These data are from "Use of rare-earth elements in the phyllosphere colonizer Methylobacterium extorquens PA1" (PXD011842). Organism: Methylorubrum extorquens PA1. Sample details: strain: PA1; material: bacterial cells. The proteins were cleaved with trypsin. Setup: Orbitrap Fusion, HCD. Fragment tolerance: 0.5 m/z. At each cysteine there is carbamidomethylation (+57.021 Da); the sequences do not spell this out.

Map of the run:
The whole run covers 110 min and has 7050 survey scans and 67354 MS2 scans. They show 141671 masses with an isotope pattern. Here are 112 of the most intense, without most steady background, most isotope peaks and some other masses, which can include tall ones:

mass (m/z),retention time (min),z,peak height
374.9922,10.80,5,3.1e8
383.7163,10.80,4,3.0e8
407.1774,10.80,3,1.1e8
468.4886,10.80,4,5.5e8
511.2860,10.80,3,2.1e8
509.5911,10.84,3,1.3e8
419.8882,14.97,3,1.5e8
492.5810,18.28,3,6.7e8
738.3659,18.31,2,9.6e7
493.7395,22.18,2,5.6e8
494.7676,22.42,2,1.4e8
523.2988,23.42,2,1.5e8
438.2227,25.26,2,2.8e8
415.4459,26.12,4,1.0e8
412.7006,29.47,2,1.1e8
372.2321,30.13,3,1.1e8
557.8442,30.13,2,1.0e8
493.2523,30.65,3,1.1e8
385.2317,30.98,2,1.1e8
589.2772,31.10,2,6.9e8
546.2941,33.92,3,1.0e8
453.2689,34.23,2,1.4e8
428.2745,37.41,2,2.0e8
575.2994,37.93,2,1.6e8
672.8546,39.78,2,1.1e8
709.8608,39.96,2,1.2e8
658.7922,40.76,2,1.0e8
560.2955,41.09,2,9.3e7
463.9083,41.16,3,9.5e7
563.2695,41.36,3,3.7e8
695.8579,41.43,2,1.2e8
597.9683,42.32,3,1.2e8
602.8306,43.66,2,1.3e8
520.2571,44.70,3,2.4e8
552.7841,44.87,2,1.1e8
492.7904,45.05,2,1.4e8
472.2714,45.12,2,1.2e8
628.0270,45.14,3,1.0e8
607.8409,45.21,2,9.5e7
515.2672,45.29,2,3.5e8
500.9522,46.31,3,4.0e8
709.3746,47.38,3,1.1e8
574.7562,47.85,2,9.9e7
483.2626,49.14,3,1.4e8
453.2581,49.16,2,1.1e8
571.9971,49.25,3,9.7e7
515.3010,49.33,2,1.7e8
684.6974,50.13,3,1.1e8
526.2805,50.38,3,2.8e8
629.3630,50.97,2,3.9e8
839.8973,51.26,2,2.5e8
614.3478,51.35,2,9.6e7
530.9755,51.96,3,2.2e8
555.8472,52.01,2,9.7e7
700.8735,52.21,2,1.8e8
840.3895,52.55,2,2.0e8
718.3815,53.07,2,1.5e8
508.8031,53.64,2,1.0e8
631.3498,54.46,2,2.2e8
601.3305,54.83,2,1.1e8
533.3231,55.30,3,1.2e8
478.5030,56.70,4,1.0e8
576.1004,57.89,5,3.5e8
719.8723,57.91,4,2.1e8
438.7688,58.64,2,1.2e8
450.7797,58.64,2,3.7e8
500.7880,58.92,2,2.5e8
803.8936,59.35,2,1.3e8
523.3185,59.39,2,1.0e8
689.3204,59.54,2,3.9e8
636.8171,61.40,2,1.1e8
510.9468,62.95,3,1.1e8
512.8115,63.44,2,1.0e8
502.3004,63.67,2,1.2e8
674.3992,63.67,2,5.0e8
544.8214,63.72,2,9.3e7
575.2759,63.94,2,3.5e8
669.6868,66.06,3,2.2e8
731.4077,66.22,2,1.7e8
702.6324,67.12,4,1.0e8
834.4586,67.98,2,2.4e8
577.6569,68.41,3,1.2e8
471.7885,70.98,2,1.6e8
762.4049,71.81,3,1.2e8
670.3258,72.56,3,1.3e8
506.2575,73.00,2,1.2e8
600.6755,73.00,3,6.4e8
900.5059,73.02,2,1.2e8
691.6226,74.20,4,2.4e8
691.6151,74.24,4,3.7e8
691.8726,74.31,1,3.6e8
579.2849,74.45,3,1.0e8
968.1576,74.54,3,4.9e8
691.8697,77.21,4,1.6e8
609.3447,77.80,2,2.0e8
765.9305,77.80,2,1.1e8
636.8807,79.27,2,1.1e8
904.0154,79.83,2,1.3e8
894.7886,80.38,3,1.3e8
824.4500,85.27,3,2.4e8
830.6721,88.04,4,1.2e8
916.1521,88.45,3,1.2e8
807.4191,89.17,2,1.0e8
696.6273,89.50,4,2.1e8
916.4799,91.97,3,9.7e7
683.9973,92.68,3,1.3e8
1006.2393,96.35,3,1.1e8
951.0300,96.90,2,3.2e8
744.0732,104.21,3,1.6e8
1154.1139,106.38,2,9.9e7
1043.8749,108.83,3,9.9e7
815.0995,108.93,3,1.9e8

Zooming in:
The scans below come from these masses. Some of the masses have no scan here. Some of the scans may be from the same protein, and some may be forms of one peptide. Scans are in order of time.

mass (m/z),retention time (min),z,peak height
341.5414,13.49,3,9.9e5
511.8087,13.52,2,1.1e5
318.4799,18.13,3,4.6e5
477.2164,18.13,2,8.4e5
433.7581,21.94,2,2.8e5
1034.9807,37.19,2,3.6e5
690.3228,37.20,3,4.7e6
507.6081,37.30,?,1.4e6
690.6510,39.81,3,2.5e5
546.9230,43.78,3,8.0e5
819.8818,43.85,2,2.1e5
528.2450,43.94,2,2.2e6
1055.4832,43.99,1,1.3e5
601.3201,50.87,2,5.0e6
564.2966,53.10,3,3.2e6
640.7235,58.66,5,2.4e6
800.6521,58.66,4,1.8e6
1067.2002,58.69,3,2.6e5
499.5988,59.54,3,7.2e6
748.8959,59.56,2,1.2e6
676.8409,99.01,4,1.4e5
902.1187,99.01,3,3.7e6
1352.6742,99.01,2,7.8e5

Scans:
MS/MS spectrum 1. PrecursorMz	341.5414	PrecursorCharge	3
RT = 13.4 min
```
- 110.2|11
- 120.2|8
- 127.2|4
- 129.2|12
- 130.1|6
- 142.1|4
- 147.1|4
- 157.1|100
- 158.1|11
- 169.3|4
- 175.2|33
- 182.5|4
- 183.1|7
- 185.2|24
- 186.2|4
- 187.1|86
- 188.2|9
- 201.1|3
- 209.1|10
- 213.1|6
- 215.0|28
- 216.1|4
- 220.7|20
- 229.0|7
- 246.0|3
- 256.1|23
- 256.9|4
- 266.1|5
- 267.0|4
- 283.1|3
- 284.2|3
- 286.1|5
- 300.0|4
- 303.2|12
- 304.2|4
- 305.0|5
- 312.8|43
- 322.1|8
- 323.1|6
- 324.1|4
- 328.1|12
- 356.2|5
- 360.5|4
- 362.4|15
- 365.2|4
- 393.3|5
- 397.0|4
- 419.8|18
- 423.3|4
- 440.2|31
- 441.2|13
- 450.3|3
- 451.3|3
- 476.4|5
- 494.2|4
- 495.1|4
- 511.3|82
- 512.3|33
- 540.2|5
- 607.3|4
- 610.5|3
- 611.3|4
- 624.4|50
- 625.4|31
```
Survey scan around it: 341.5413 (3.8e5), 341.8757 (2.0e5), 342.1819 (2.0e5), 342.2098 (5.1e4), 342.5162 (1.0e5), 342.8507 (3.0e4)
What each peak is: 175.2: y(1); 303.2: y(2); 440.2: y(3); 220.7: y(3)^2; 511.3: y(4); 256.1: y(4)^2; 624.4: y(5); 312.8: y(5)^2; 209.1: y(5)^3; 362.4: y(6)^2; 419.8: y(7)^2; 476.4: y(8)^2; 185.2: b(2); 157.1: y(1)-18 or a(2); 110.2: H immonium
First choice: ALDVIAHKR [99%]

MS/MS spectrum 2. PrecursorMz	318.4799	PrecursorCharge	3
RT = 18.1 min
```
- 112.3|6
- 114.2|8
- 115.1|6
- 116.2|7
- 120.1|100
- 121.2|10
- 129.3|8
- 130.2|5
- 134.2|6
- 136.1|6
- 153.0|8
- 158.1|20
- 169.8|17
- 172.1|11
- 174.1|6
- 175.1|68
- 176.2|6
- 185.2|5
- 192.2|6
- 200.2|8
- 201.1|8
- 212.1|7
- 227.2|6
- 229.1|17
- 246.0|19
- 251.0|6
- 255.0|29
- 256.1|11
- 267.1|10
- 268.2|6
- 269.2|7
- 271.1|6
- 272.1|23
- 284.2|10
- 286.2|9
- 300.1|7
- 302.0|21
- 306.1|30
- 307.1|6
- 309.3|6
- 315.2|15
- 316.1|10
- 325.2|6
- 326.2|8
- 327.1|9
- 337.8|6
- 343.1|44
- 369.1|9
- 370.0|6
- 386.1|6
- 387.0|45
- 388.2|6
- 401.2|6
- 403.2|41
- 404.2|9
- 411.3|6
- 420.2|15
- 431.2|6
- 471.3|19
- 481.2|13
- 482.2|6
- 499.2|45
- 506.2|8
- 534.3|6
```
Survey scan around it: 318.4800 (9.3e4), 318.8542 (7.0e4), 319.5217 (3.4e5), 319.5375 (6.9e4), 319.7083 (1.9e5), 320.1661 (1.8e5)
What each peak is: 175.1: y(1); 306.1: y(2); 420.2: y(3); 284.2: y(4)^2; 272.1: b(2); 387.0: b(3); 534.3: b(4); 158.1: y(1)-17; 255.0: b(2)-17; 369.1: b(3)-18; 120.1: F immonium; 388.2: b(3)+i
First choice: DRDFNMR [98%]

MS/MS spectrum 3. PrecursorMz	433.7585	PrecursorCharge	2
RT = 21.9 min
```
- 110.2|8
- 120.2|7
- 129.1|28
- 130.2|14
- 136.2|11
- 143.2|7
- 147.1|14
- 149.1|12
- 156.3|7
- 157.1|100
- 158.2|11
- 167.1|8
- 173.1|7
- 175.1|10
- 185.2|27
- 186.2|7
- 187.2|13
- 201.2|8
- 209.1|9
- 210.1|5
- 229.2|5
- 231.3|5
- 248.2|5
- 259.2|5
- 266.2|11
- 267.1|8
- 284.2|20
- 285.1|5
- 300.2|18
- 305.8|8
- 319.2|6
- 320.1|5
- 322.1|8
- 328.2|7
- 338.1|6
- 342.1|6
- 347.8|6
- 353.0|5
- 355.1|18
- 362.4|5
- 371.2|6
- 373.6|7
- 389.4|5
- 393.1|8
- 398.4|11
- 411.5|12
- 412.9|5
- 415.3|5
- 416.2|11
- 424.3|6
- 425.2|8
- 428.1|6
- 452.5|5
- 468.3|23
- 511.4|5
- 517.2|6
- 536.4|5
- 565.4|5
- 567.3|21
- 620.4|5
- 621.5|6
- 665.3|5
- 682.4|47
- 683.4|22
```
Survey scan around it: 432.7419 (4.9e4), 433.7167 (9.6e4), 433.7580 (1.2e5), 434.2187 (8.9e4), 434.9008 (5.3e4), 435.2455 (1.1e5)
Relative to scan 1, this peptide measures about 156.10 Da lighter. Shared peaks include scan 1's b(2). Shifted by that mass, divided by the ion's charge: scan 1's y(2) to 147.1 (y(1) here), y(3) to 284.2 (y(2) here), y(4) to 355.1 (y(3) here), y(5) to 468.3 (y(4) here), y(8)^2 to 398.4 (y(7)^2 here).
What each peak is: 147.1: y(1); 284.2: y(2); 355.1: y(3); 468.3: y(4); 567.3: y(5); 682.4: y(6); 398.4: y(7)^2; 185.2: b(2); 300.2: b(3); 129.1: y(1)-18; 266.2: y(2)-18; 167.1: b(2)-18; 565.4: b(6)-18; 157.1: a(2); 371.2: a(4); 683.4: y(6)+i
First choice: ALDVIAHK [99%]

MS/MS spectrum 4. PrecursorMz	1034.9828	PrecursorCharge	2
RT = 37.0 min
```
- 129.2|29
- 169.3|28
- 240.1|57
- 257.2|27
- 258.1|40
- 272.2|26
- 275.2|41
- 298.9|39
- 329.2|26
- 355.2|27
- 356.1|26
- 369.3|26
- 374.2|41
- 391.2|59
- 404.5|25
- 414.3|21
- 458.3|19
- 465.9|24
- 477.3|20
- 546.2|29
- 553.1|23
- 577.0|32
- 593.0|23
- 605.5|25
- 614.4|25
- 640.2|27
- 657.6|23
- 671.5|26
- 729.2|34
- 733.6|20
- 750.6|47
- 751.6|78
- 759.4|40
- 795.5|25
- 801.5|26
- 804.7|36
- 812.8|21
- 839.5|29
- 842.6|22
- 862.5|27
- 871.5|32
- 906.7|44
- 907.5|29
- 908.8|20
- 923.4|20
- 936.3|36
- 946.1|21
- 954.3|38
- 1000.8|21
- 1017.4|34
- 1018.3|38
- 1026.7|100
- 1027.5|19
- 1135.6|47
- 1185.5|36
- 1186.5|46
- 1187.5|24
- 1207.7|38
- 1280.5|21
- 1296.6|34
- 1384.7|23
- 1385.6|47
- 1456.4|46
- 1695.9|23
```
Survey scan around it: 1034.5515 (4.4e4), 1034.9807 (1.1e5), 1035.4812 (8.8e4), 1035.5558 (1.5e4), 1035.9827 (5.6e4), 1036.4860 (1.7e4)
What each peak is: 275.2: y(2); 374.2: y(3); 546.2: y(5); 862.5: y(8); 1185.5: y(11); 1384.7: y(13); 842.6: y(16)^2; 906.7: y(18)^2; 258.1: b(3); 329.2: b(4); 614.4: b(7); 1207.7: b(13); 1695.9: b(18); 129.2: y(1)-18; 257.2: y(2)-18; 240.1: b(3)-18; 923.4: b(11)-18
First choice: GSLAGDLAAQGEHNSDGDVQK [99%]

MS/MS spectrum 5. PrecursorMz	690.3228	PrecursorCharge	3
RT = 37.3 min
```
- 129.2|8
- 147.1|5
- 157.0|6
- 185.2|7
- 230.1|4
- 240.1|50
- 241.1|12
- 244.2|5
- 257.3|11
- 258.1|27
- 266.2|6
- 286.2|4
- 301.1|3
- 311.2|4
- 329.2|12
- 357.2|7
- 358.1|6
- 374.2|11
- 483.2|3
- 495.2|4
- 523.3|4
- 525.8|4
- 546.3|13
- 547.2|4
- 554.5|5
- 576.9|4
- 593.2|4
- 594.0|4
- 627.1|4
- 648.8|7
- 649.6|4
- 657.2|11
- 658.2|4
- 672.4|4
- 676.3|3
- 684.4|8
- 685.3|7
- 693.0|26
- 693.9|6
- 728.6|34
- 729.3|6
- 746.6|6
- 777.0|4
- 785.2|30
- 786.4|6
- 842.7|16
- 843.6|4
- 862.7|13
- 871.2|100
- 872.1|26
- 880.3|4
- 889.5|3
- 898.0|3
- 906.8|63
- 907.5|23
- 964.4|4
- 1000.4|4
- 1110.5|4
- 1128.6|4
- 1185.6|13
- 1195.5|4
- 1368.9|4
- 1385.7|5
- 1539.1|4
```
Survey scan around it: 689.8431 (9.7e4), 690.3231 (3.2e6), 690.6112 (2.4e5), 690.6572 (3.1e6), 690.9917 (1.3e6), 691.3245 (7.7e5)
Same neutral mass as scan 4, in a different charge state and at about the same time. Shared peaks include that scan's b(3), b(4), y(3), y(5), y(11), y(16)^2 and y(18)^2.
What each peak is: 147.1: y(1); 374.2: y(3); 546.3: y(5); 1128.6: y(10); 1185.6: y(11); 657.2: y(12)^2; 693.0: y(13)^2; 728.6: y(14)^2; 785.2: y(15)^2; 842.7: y(16)^2; 871.2: y(17)^2; 906.8: y(18)^2; 258.1: b(3); 329.2: b(4); 257.3: y(2)-18; 357.2: y(3)-17; 1110.5: y(10)-18; 240.1: b(3)-18; 311.2: b(4)-18; 483.2: b(6)-18; 547.2: y(5)+i
First choice: GSLAGDLAAQGEHNSDGDVQK [99%]

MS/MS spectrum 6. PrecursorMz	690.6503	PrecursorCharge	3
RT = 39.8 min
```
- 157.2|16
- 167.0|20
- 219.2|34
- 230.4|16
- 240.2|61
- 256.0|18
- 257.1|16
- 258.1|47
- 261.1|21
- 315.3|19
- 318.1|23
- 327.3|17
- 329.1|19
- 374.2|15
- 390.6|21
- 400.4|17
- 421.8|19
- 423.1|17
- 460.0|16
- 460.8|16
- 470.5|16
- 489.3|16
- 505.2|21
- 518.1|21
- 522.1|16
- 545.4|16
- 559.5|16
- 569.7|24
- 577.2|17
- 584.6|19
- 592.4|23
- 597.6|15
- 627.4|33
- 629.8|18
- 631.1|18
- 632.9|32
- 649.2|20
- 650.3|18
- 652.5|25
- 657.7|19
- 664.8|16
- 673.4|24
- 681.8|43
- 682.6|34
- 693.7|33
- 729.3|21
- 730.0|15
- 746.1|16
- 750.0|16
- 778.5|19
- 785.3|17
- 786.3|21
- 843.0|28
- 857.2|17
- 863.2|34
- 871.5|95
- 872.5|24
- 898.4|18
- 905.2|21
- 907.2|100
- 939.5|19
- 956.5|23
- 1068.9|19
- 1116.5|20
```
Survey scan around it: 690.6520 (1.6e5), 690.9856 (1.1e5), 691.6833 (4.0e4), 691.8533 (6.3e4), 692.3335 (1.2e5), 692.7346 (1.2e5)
Relative to scan 4, the neutral mass is about 0.98 Da heavier. Recurring here: scan 4's b(3), b(4), y(3), y(16)^2 and y(18)^2.
What each peak is: 374.2: y(3); 489.3: y(4); 863.2: y(8); 657.7: y(12)^2; 693.7: y(13)^2; 729.3: y(14)^2; 785.3: y(15)^2; 843.0: y(16)^2; 871.5: y(17)^2; 907.2: y(18)^2; 258.1: b(3); 329.1: b(4); 240.2: b(3)-18
First choice: GSLAGDLAAQGEHN[Deamidated]SDGDVQK [85%]; else GSLAGDLAAQ[Deamidated]GEHNSDGDVQK [5%]
The site of the modification is ambiguous.

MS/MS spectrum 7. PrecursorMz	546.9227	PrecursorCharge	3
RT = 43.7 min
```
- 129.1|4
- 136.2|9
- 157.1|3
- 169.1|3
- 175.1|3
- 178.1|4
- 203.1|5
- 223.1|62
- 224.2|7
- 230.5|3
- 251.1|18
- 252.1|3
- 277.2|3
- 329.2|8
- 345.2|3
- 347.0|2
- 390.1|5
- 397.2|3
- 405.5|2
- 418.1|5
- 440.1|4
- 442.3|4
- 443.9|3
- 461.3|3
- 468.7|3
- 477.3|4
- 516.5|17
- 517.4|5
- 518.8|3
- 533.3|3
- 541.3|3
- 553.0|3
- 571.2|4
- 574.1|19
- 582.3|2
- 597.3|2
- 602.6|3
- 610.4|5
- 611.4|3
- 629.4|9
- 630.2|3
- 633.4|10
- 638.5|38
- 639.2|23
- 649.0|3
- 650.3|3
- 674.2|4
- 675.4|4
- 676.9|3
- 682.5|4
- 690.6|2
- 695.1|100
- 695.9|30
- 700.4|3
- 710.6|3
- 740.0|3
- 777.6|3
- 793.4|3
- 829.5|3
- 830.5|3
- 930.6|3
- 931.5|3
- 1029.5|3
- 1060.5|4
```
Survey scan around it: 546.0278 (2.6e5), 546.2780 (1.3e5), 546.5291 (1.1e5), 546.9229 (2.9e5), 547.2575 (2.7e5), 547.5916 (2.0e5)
What each peak is: 175.1: y(1); 329.2: y(3); 516.5: y(9)^2; 574.1: y(10)^2; 638.5: y(11)^2; 695.1: y(12)^2; 251.1: b(2); 157.1: y(1)-18; 629.4: y(11)-18^2; 223.1: a(2); 136.2: Y immonium
First choice: SYIEDCLRGSEGPR [99%]

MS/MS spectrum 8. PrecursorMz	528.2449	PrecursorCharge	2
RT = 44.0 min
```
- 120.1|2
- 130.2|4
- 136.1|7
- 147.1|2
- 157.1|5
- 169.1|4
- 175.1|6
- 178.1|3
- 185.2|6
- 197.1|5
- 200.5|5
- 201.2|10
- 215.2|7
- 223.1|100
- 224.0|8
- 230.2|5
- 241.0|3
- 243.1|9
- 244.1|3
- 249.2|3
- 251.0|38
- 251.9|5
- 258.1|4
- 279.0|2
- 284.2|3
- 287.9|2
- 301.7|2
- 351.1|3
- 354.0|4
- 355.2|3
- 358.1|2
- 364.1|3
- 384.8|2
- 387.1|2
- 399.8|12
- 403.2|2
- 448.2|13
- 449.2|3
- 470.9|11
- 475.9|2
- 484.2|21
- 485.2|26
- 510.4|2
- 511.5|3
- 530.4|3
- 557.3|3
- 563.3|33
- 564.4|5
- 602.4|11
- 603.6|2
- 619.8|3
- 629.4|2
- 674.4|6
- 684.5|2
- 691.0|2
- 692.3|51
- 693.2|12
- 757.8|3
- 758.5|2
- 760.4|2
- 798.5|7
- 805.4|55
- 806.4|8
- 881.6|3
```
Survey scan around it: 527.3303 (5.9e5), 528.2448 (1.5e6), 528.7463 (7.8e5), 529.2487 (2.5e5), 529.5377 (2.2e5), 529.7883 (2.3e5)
Relative to scan 7, this peptide measures about 583.27 Da lighter. Recurring here: that scan's b(2) and y(1). Moved by the same mass, divided by the ion's charge: that scan's y(12)^2 to 403.2 (y(6)^2 here).
What each peak is: 175.1: y(1); 448.2: y(3); 563.3: y(4); 692.3: y(5); 805.4: y(6); 403.2: y(6)^2; 251.0: b(2); 364.1: b(3); 674.4: y(5)-18; 223.1: a(2); 136.1: Y immonium; 449.2: y(3)+i; 564.4: y(4)+i; 693.2: y(5)+i; 806.4: y(6)+i
First choice: SYIEDCLR [99%]

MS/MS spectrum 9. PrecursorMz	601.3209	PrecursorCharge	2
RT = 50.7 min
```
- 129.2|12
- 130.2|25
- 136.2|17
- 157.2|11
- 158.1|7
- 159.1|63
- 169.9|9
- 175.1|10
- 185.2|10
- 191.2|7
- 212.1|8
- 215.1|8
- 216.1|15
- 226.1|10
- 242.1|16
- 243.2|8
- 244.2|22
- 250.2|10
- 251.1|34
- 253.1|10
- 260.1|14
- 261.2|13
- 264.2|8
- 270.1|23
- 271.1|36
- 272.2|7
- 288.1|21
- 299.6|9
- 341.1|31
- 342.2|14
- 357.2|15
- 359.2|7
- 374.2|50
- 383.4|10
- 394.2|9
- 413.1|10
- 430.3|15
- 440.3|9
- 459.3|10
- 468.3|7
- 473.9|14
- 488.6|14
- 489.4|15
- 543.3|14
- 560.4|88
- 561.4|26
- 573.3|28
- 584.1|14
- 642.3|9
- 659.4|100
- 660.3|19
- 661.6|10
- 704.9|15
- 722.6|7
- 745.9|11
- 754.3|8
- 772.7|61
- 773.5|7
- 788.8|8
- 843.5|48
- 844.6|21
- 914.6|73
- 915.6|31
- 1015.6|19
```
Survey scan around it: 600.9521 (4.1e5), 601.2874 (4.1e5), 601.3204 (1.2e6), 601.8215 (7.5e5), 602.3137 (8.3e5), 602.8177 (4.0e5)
What each peak is: 175.1: y(1); 374.2: y(3); 489.4: y(4); 560.4: y(5); 659.4: y(6); 772.7: y(7); 843.5: y(8); 914.6: y(9); 1015.6: y(10); 288.1: b(2); 359.2: b(3); 430.3: b(4); 642.3: b(6); 157.2: y(1)-18; 270.1: b(2)-18; 543.3: b(5) or y(5)-17; 561.4: y(5)+i; 660.3: y(6)+i; 773.5: y(7)+i; 844.6: y(8)+i; 915.6: y(9)+i
First choice: WTAALVADAQR [99%]

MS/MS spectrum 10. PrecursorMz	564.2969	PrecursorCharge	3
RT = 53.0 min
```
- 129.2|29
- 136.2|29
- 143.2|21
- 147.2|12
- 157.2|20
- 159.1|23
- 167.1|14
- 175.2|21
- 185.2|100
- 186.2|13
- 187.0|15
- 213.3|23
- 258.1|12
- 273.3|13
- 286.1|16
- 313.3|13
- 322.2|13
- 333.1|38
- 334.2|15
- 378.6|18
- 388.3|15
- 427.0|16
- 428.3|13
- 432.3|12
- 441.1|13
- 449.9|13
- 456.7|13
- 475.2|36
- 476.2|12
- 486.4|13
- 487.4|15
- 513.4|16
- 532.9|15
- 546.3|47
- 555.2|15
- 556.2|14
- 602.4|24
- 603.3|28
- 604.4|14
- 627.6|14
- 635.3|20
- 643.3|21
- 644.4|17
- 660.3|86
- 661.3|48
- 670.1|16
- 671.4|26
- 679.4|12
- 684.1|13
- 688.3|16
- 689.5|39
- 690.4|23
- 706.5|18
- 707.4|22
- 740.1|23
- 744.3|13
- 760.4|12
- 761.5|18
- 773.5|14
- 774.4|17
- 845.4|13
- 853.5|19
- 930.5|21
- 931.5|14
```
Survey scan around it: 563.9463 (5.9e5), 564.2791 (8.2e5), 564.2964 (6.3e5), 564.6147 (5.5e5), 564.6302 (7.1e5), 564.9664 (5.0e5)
What each peak is: 175.2: y(1); 388.3: y(3); 475.2: y(4); 546.3: y(5); 660.3: y(6); 773.5: y(7); 740.1: y(14)^2; 213.3: b(2); 157.2: y(1)-18; 185.2: a(2); 643.3: y(6)-17 or b(13)-18^2; 136.2: Y immonium; 476.2: y(4)+i; 661.3: y(6)+i
First choice: IVPSASEYAINASNVR [99%]

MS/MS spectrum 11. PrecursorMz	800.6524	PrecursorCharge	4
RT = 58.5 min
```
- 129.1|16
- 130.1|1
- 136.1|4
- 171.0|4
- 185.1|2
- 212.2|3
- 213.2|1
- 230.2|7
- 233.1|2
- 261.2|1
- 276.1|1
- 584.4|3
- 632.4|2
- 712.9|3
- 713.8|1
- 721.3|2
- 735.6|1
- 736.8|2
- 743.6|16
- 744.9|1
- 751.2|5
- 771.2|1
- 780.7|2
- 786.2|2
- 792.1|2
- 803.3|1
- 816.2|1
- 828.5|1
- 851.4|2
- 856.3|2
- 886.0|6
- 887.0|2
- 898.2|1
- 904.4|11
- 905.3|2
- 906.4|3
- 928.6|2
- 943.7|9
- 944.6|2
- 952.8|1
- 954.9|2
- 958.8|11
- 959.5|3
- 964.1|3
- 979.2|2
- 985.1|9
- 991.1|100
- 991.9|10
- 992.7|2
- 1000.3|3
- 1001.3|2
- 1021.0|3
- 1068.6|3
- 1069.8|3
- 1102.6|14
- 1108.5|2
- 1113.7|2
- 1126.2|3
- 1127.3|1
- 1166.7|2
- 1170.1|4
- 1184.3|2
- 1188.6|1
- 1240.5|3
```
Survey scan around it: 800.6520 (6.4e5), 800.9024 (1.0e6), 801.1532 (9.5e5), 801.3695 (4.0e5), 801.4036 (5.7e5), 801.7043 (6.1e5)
What each peak is: 886.0: y(17)^2; 943.7: y(18)^2; 1000.3: y(19)^2; 1068.6: y(20)^2; 712.9: y(20)^3; 1240.5: y(23)^2; 904.4: y(26)^3; 958.8: y(27)^3; 991.1: y(28)^3; 230.2: b(2); 212.2: b(2)-18; 136.1: Y immonium
First choice: TKPYGSSLDDHLDAEVAREPSLADTAATIR [90%]

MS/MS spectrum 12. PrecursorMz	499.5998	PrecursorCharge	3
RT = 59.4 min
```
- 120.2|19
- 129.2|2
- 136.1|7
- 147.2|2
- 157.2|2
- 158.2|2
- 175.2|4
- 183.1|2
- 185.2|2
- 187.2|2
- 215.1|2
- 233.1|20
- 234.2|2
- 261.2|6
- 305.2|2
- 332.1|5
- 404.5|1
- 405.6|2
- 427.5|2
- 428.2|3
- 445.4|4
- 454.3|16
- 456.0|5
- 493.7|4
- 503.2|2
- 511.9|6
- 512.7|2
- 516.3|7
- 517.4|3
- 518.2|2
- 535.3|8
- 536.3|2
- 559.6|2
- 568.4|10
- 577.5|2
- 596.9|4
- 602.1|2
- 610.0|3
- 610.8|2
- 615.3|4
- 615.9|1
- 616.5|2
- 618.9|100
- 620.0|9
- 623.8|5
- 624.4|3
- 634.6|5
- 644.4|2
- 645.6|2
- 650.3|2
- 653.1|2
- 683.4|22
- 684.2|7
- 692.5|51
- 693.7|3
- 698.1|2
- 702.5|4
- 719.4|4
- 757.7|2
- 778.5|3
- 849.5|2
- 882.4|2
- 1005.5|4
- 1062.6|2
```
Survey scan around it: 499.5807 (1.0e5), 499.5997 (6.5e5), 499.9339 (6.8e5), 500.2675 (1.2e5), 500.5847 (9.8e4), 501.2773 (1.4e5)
What each peak is: 175.2: y(1); 535.3: y(4); 650.3: y(5); 454.3: y(7)^2; 511.9: y(8)^2; 568.4: y(9)^2; 618.9: y(10)^2; 692.5: y(11)^2; 261.2: b(2); 157.2: y(1)-18; 683.4: y(11)-18^2; 233.1: a(2); 120.2: F immonium; 536.3: y(4)+i
First choice: IFTLDRTDNVFR [99%]

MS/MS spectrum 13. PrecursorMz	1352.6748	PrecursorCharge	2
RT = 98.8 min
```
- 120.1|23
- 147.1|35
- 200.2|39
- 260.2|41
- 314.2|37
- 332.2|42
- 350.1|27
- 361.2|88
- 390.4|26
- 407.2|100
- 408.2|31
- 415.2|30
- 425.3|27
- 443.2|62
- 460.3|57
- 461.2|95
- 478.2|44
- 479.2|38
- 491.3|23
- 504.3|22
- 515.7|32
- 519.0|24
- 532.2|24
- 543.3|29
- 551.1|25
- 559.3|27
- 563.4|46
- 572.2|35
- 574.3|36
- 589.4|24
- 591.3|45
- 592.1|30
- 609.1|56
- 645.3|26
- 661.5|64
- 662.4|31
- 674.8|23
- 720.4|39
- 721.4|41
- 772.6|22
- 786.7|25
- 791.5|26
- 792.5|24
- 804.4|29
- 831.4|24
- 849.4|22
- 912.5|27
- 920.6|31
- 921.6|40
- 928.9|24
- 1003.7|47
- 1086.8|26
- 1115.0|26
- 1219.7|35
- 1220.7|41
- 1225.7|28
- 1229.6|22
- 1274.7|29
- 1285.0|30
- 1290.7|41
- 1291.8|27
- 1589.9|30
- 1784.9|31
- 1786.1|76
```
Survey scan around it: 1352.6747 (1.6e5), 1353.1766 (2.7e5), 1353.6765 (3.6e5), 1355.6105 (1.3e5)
What each peak is: 147.1: y(1); 260.2: y(2); 361.2: y(3); 460.3: y(4); 559.3: y(5); 1003.7: y(9); 1219.7: y(11); 1290.7: y(12); 1784.9: y(17); 928.9: y(18)^2; 407.2: b(3); 478.2: b(4); 591.3: b(5); 720.4: b(6); 849.4: b(7); 461.2: b(4)-17; 574.3: b(5)-17; 831.4: b(7)-18; 408.2: b(3)+i; 1291.8: y(12)+i
First choice: FMQALEEAPVAQVASEEAEDVVTLK [99%]

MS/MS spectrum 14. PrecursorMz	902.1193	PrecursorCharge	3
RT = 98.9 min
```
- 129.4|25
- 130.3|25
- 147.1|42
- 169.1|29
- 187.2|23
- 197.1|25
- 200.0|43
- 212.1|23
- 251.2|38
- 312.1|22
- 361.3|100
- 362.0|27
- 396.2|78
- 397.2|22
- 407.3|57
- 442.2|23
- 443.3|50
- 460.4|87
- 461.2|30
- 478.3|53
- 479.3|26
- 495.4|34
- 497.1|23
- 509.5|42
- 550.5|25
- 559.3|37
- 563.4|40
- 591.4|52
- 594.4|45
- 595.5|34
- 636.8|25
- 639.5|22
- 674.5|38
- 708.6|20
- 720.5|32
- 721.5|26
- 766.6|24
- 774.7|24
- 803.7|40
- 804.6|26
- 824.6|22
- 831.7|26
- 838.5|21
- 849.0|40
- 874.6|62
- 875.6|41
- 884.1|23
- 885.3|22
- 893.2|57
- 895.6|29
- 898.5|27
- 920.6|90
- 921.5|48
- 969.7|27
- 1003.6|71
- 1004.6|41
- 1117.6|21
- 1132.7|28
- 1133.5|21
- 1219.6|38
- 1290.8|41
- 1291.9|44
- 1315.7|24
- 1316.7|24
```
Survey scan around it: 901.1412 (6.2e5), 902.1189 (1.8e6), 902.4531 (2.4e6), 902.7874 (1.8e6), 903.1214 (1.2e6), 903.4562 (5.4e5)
The same neutral mass as scan 13, in a different charge state and at about the same time. Shared peaks include that scan's b(5), b(6), y(1), y(3), y(4), y(9), y(11) and y(12).
What each peak is: 147.1: y(1); 361.3: y(3); 460.4: y(4); 674.5: y(6); 803.7: y(7); 874.6: y(8); 1003.6: y(9); 1132.7: y(10); 1219.6: y(11); 1290.8: y(12); 893.2: y(17)^2; 407.3: b(3); 478.3: b(4); 591.4: b(5); 720.5: b(6); 920.6: b(8); 1315.7: b(12); 884.1: y(17)-18^2; 251.2: a(2); 461.2: y(4)+i; 804.6: y(7)+i; 875.6: y(8)+i; 921.5: b(8)+i; 1004.6: y(9)+i; 1316.7: b(12)+i
First choice: FMQALEEAPVAQVASEEAEDVVTLK [99%]

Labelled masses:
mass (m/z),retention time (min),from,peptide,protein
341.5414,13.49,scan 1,ALDVIAHKR,fbp
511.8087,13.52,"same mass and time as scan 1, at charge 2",ALDVIAHKR,fbp
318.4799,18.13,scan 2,DRDFNMR,fbp
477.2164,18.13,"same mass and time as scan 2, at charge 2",DRDFNMR,fbp
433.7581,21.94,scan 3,ALDVIAHK,fbp
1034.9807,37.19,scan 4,GSLAGDLAAQGEHNSDGDVQK,fbp
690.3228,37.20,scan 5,GSLAGDLAAQGEHNSDGDVQK,fbp
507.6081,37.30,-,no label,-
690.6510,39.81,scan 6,GSLAGDLAAQGEHN[Deamidated]SDGDVQK (site uncertain),fbp
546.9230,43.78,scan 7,SYIEDCLRGSEGPR,fbp
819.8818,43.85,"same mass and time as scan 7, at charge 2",SYIEDCLRGSEGPR,fbp
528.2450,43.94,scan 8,SYIEDCLR,fbp
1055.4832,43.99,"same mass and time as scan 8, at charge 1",SYIEDCLR,fbp
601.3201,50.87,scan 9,WTAALVADAQR,fbp
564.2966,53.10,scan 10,IVPSASEYAINASNVR,fbp
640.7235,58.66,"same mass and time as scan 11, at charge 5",TKPYGSSLDDHLDAEVAREPSLADTAATIR,fbp
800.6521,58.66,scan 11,TKPYGSSLDDHLDAEVAREPSLADTAATIR,fbp
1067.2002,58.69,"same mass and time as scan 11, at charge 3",TKPYGSSLDDHLDAEVAREPSLADTAATIR,fbp
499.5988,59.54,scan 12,IFTLDRTDNVFR,fbp
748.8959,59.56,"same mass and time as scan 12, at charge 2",IFTLDRTDNVFR,fbp
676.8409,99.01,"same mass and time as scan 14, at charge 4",FMQALEEAPVAQVASEEAEDVVTLK,fbp
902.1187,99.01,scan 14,FMQALEEAPVAQVASEEAEDVVTLK,fbp
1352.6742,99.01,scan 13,FMQALEEAPVAQVASEEAEDVVTLK,fbp

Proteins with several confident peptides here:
- Scans 1, 2, 3, 4, 5, 6, 7, 8, 9, 10, 11, 12, 13 and 14: 11 peptides of Fructose-1,6-bisphosphatase class 1 (fbp, A9W1C8, Methylorubrum extorquens). These scans cover residues 2-31, 47-101, 175-186, 194-209 and 217-248 of its 348 residues.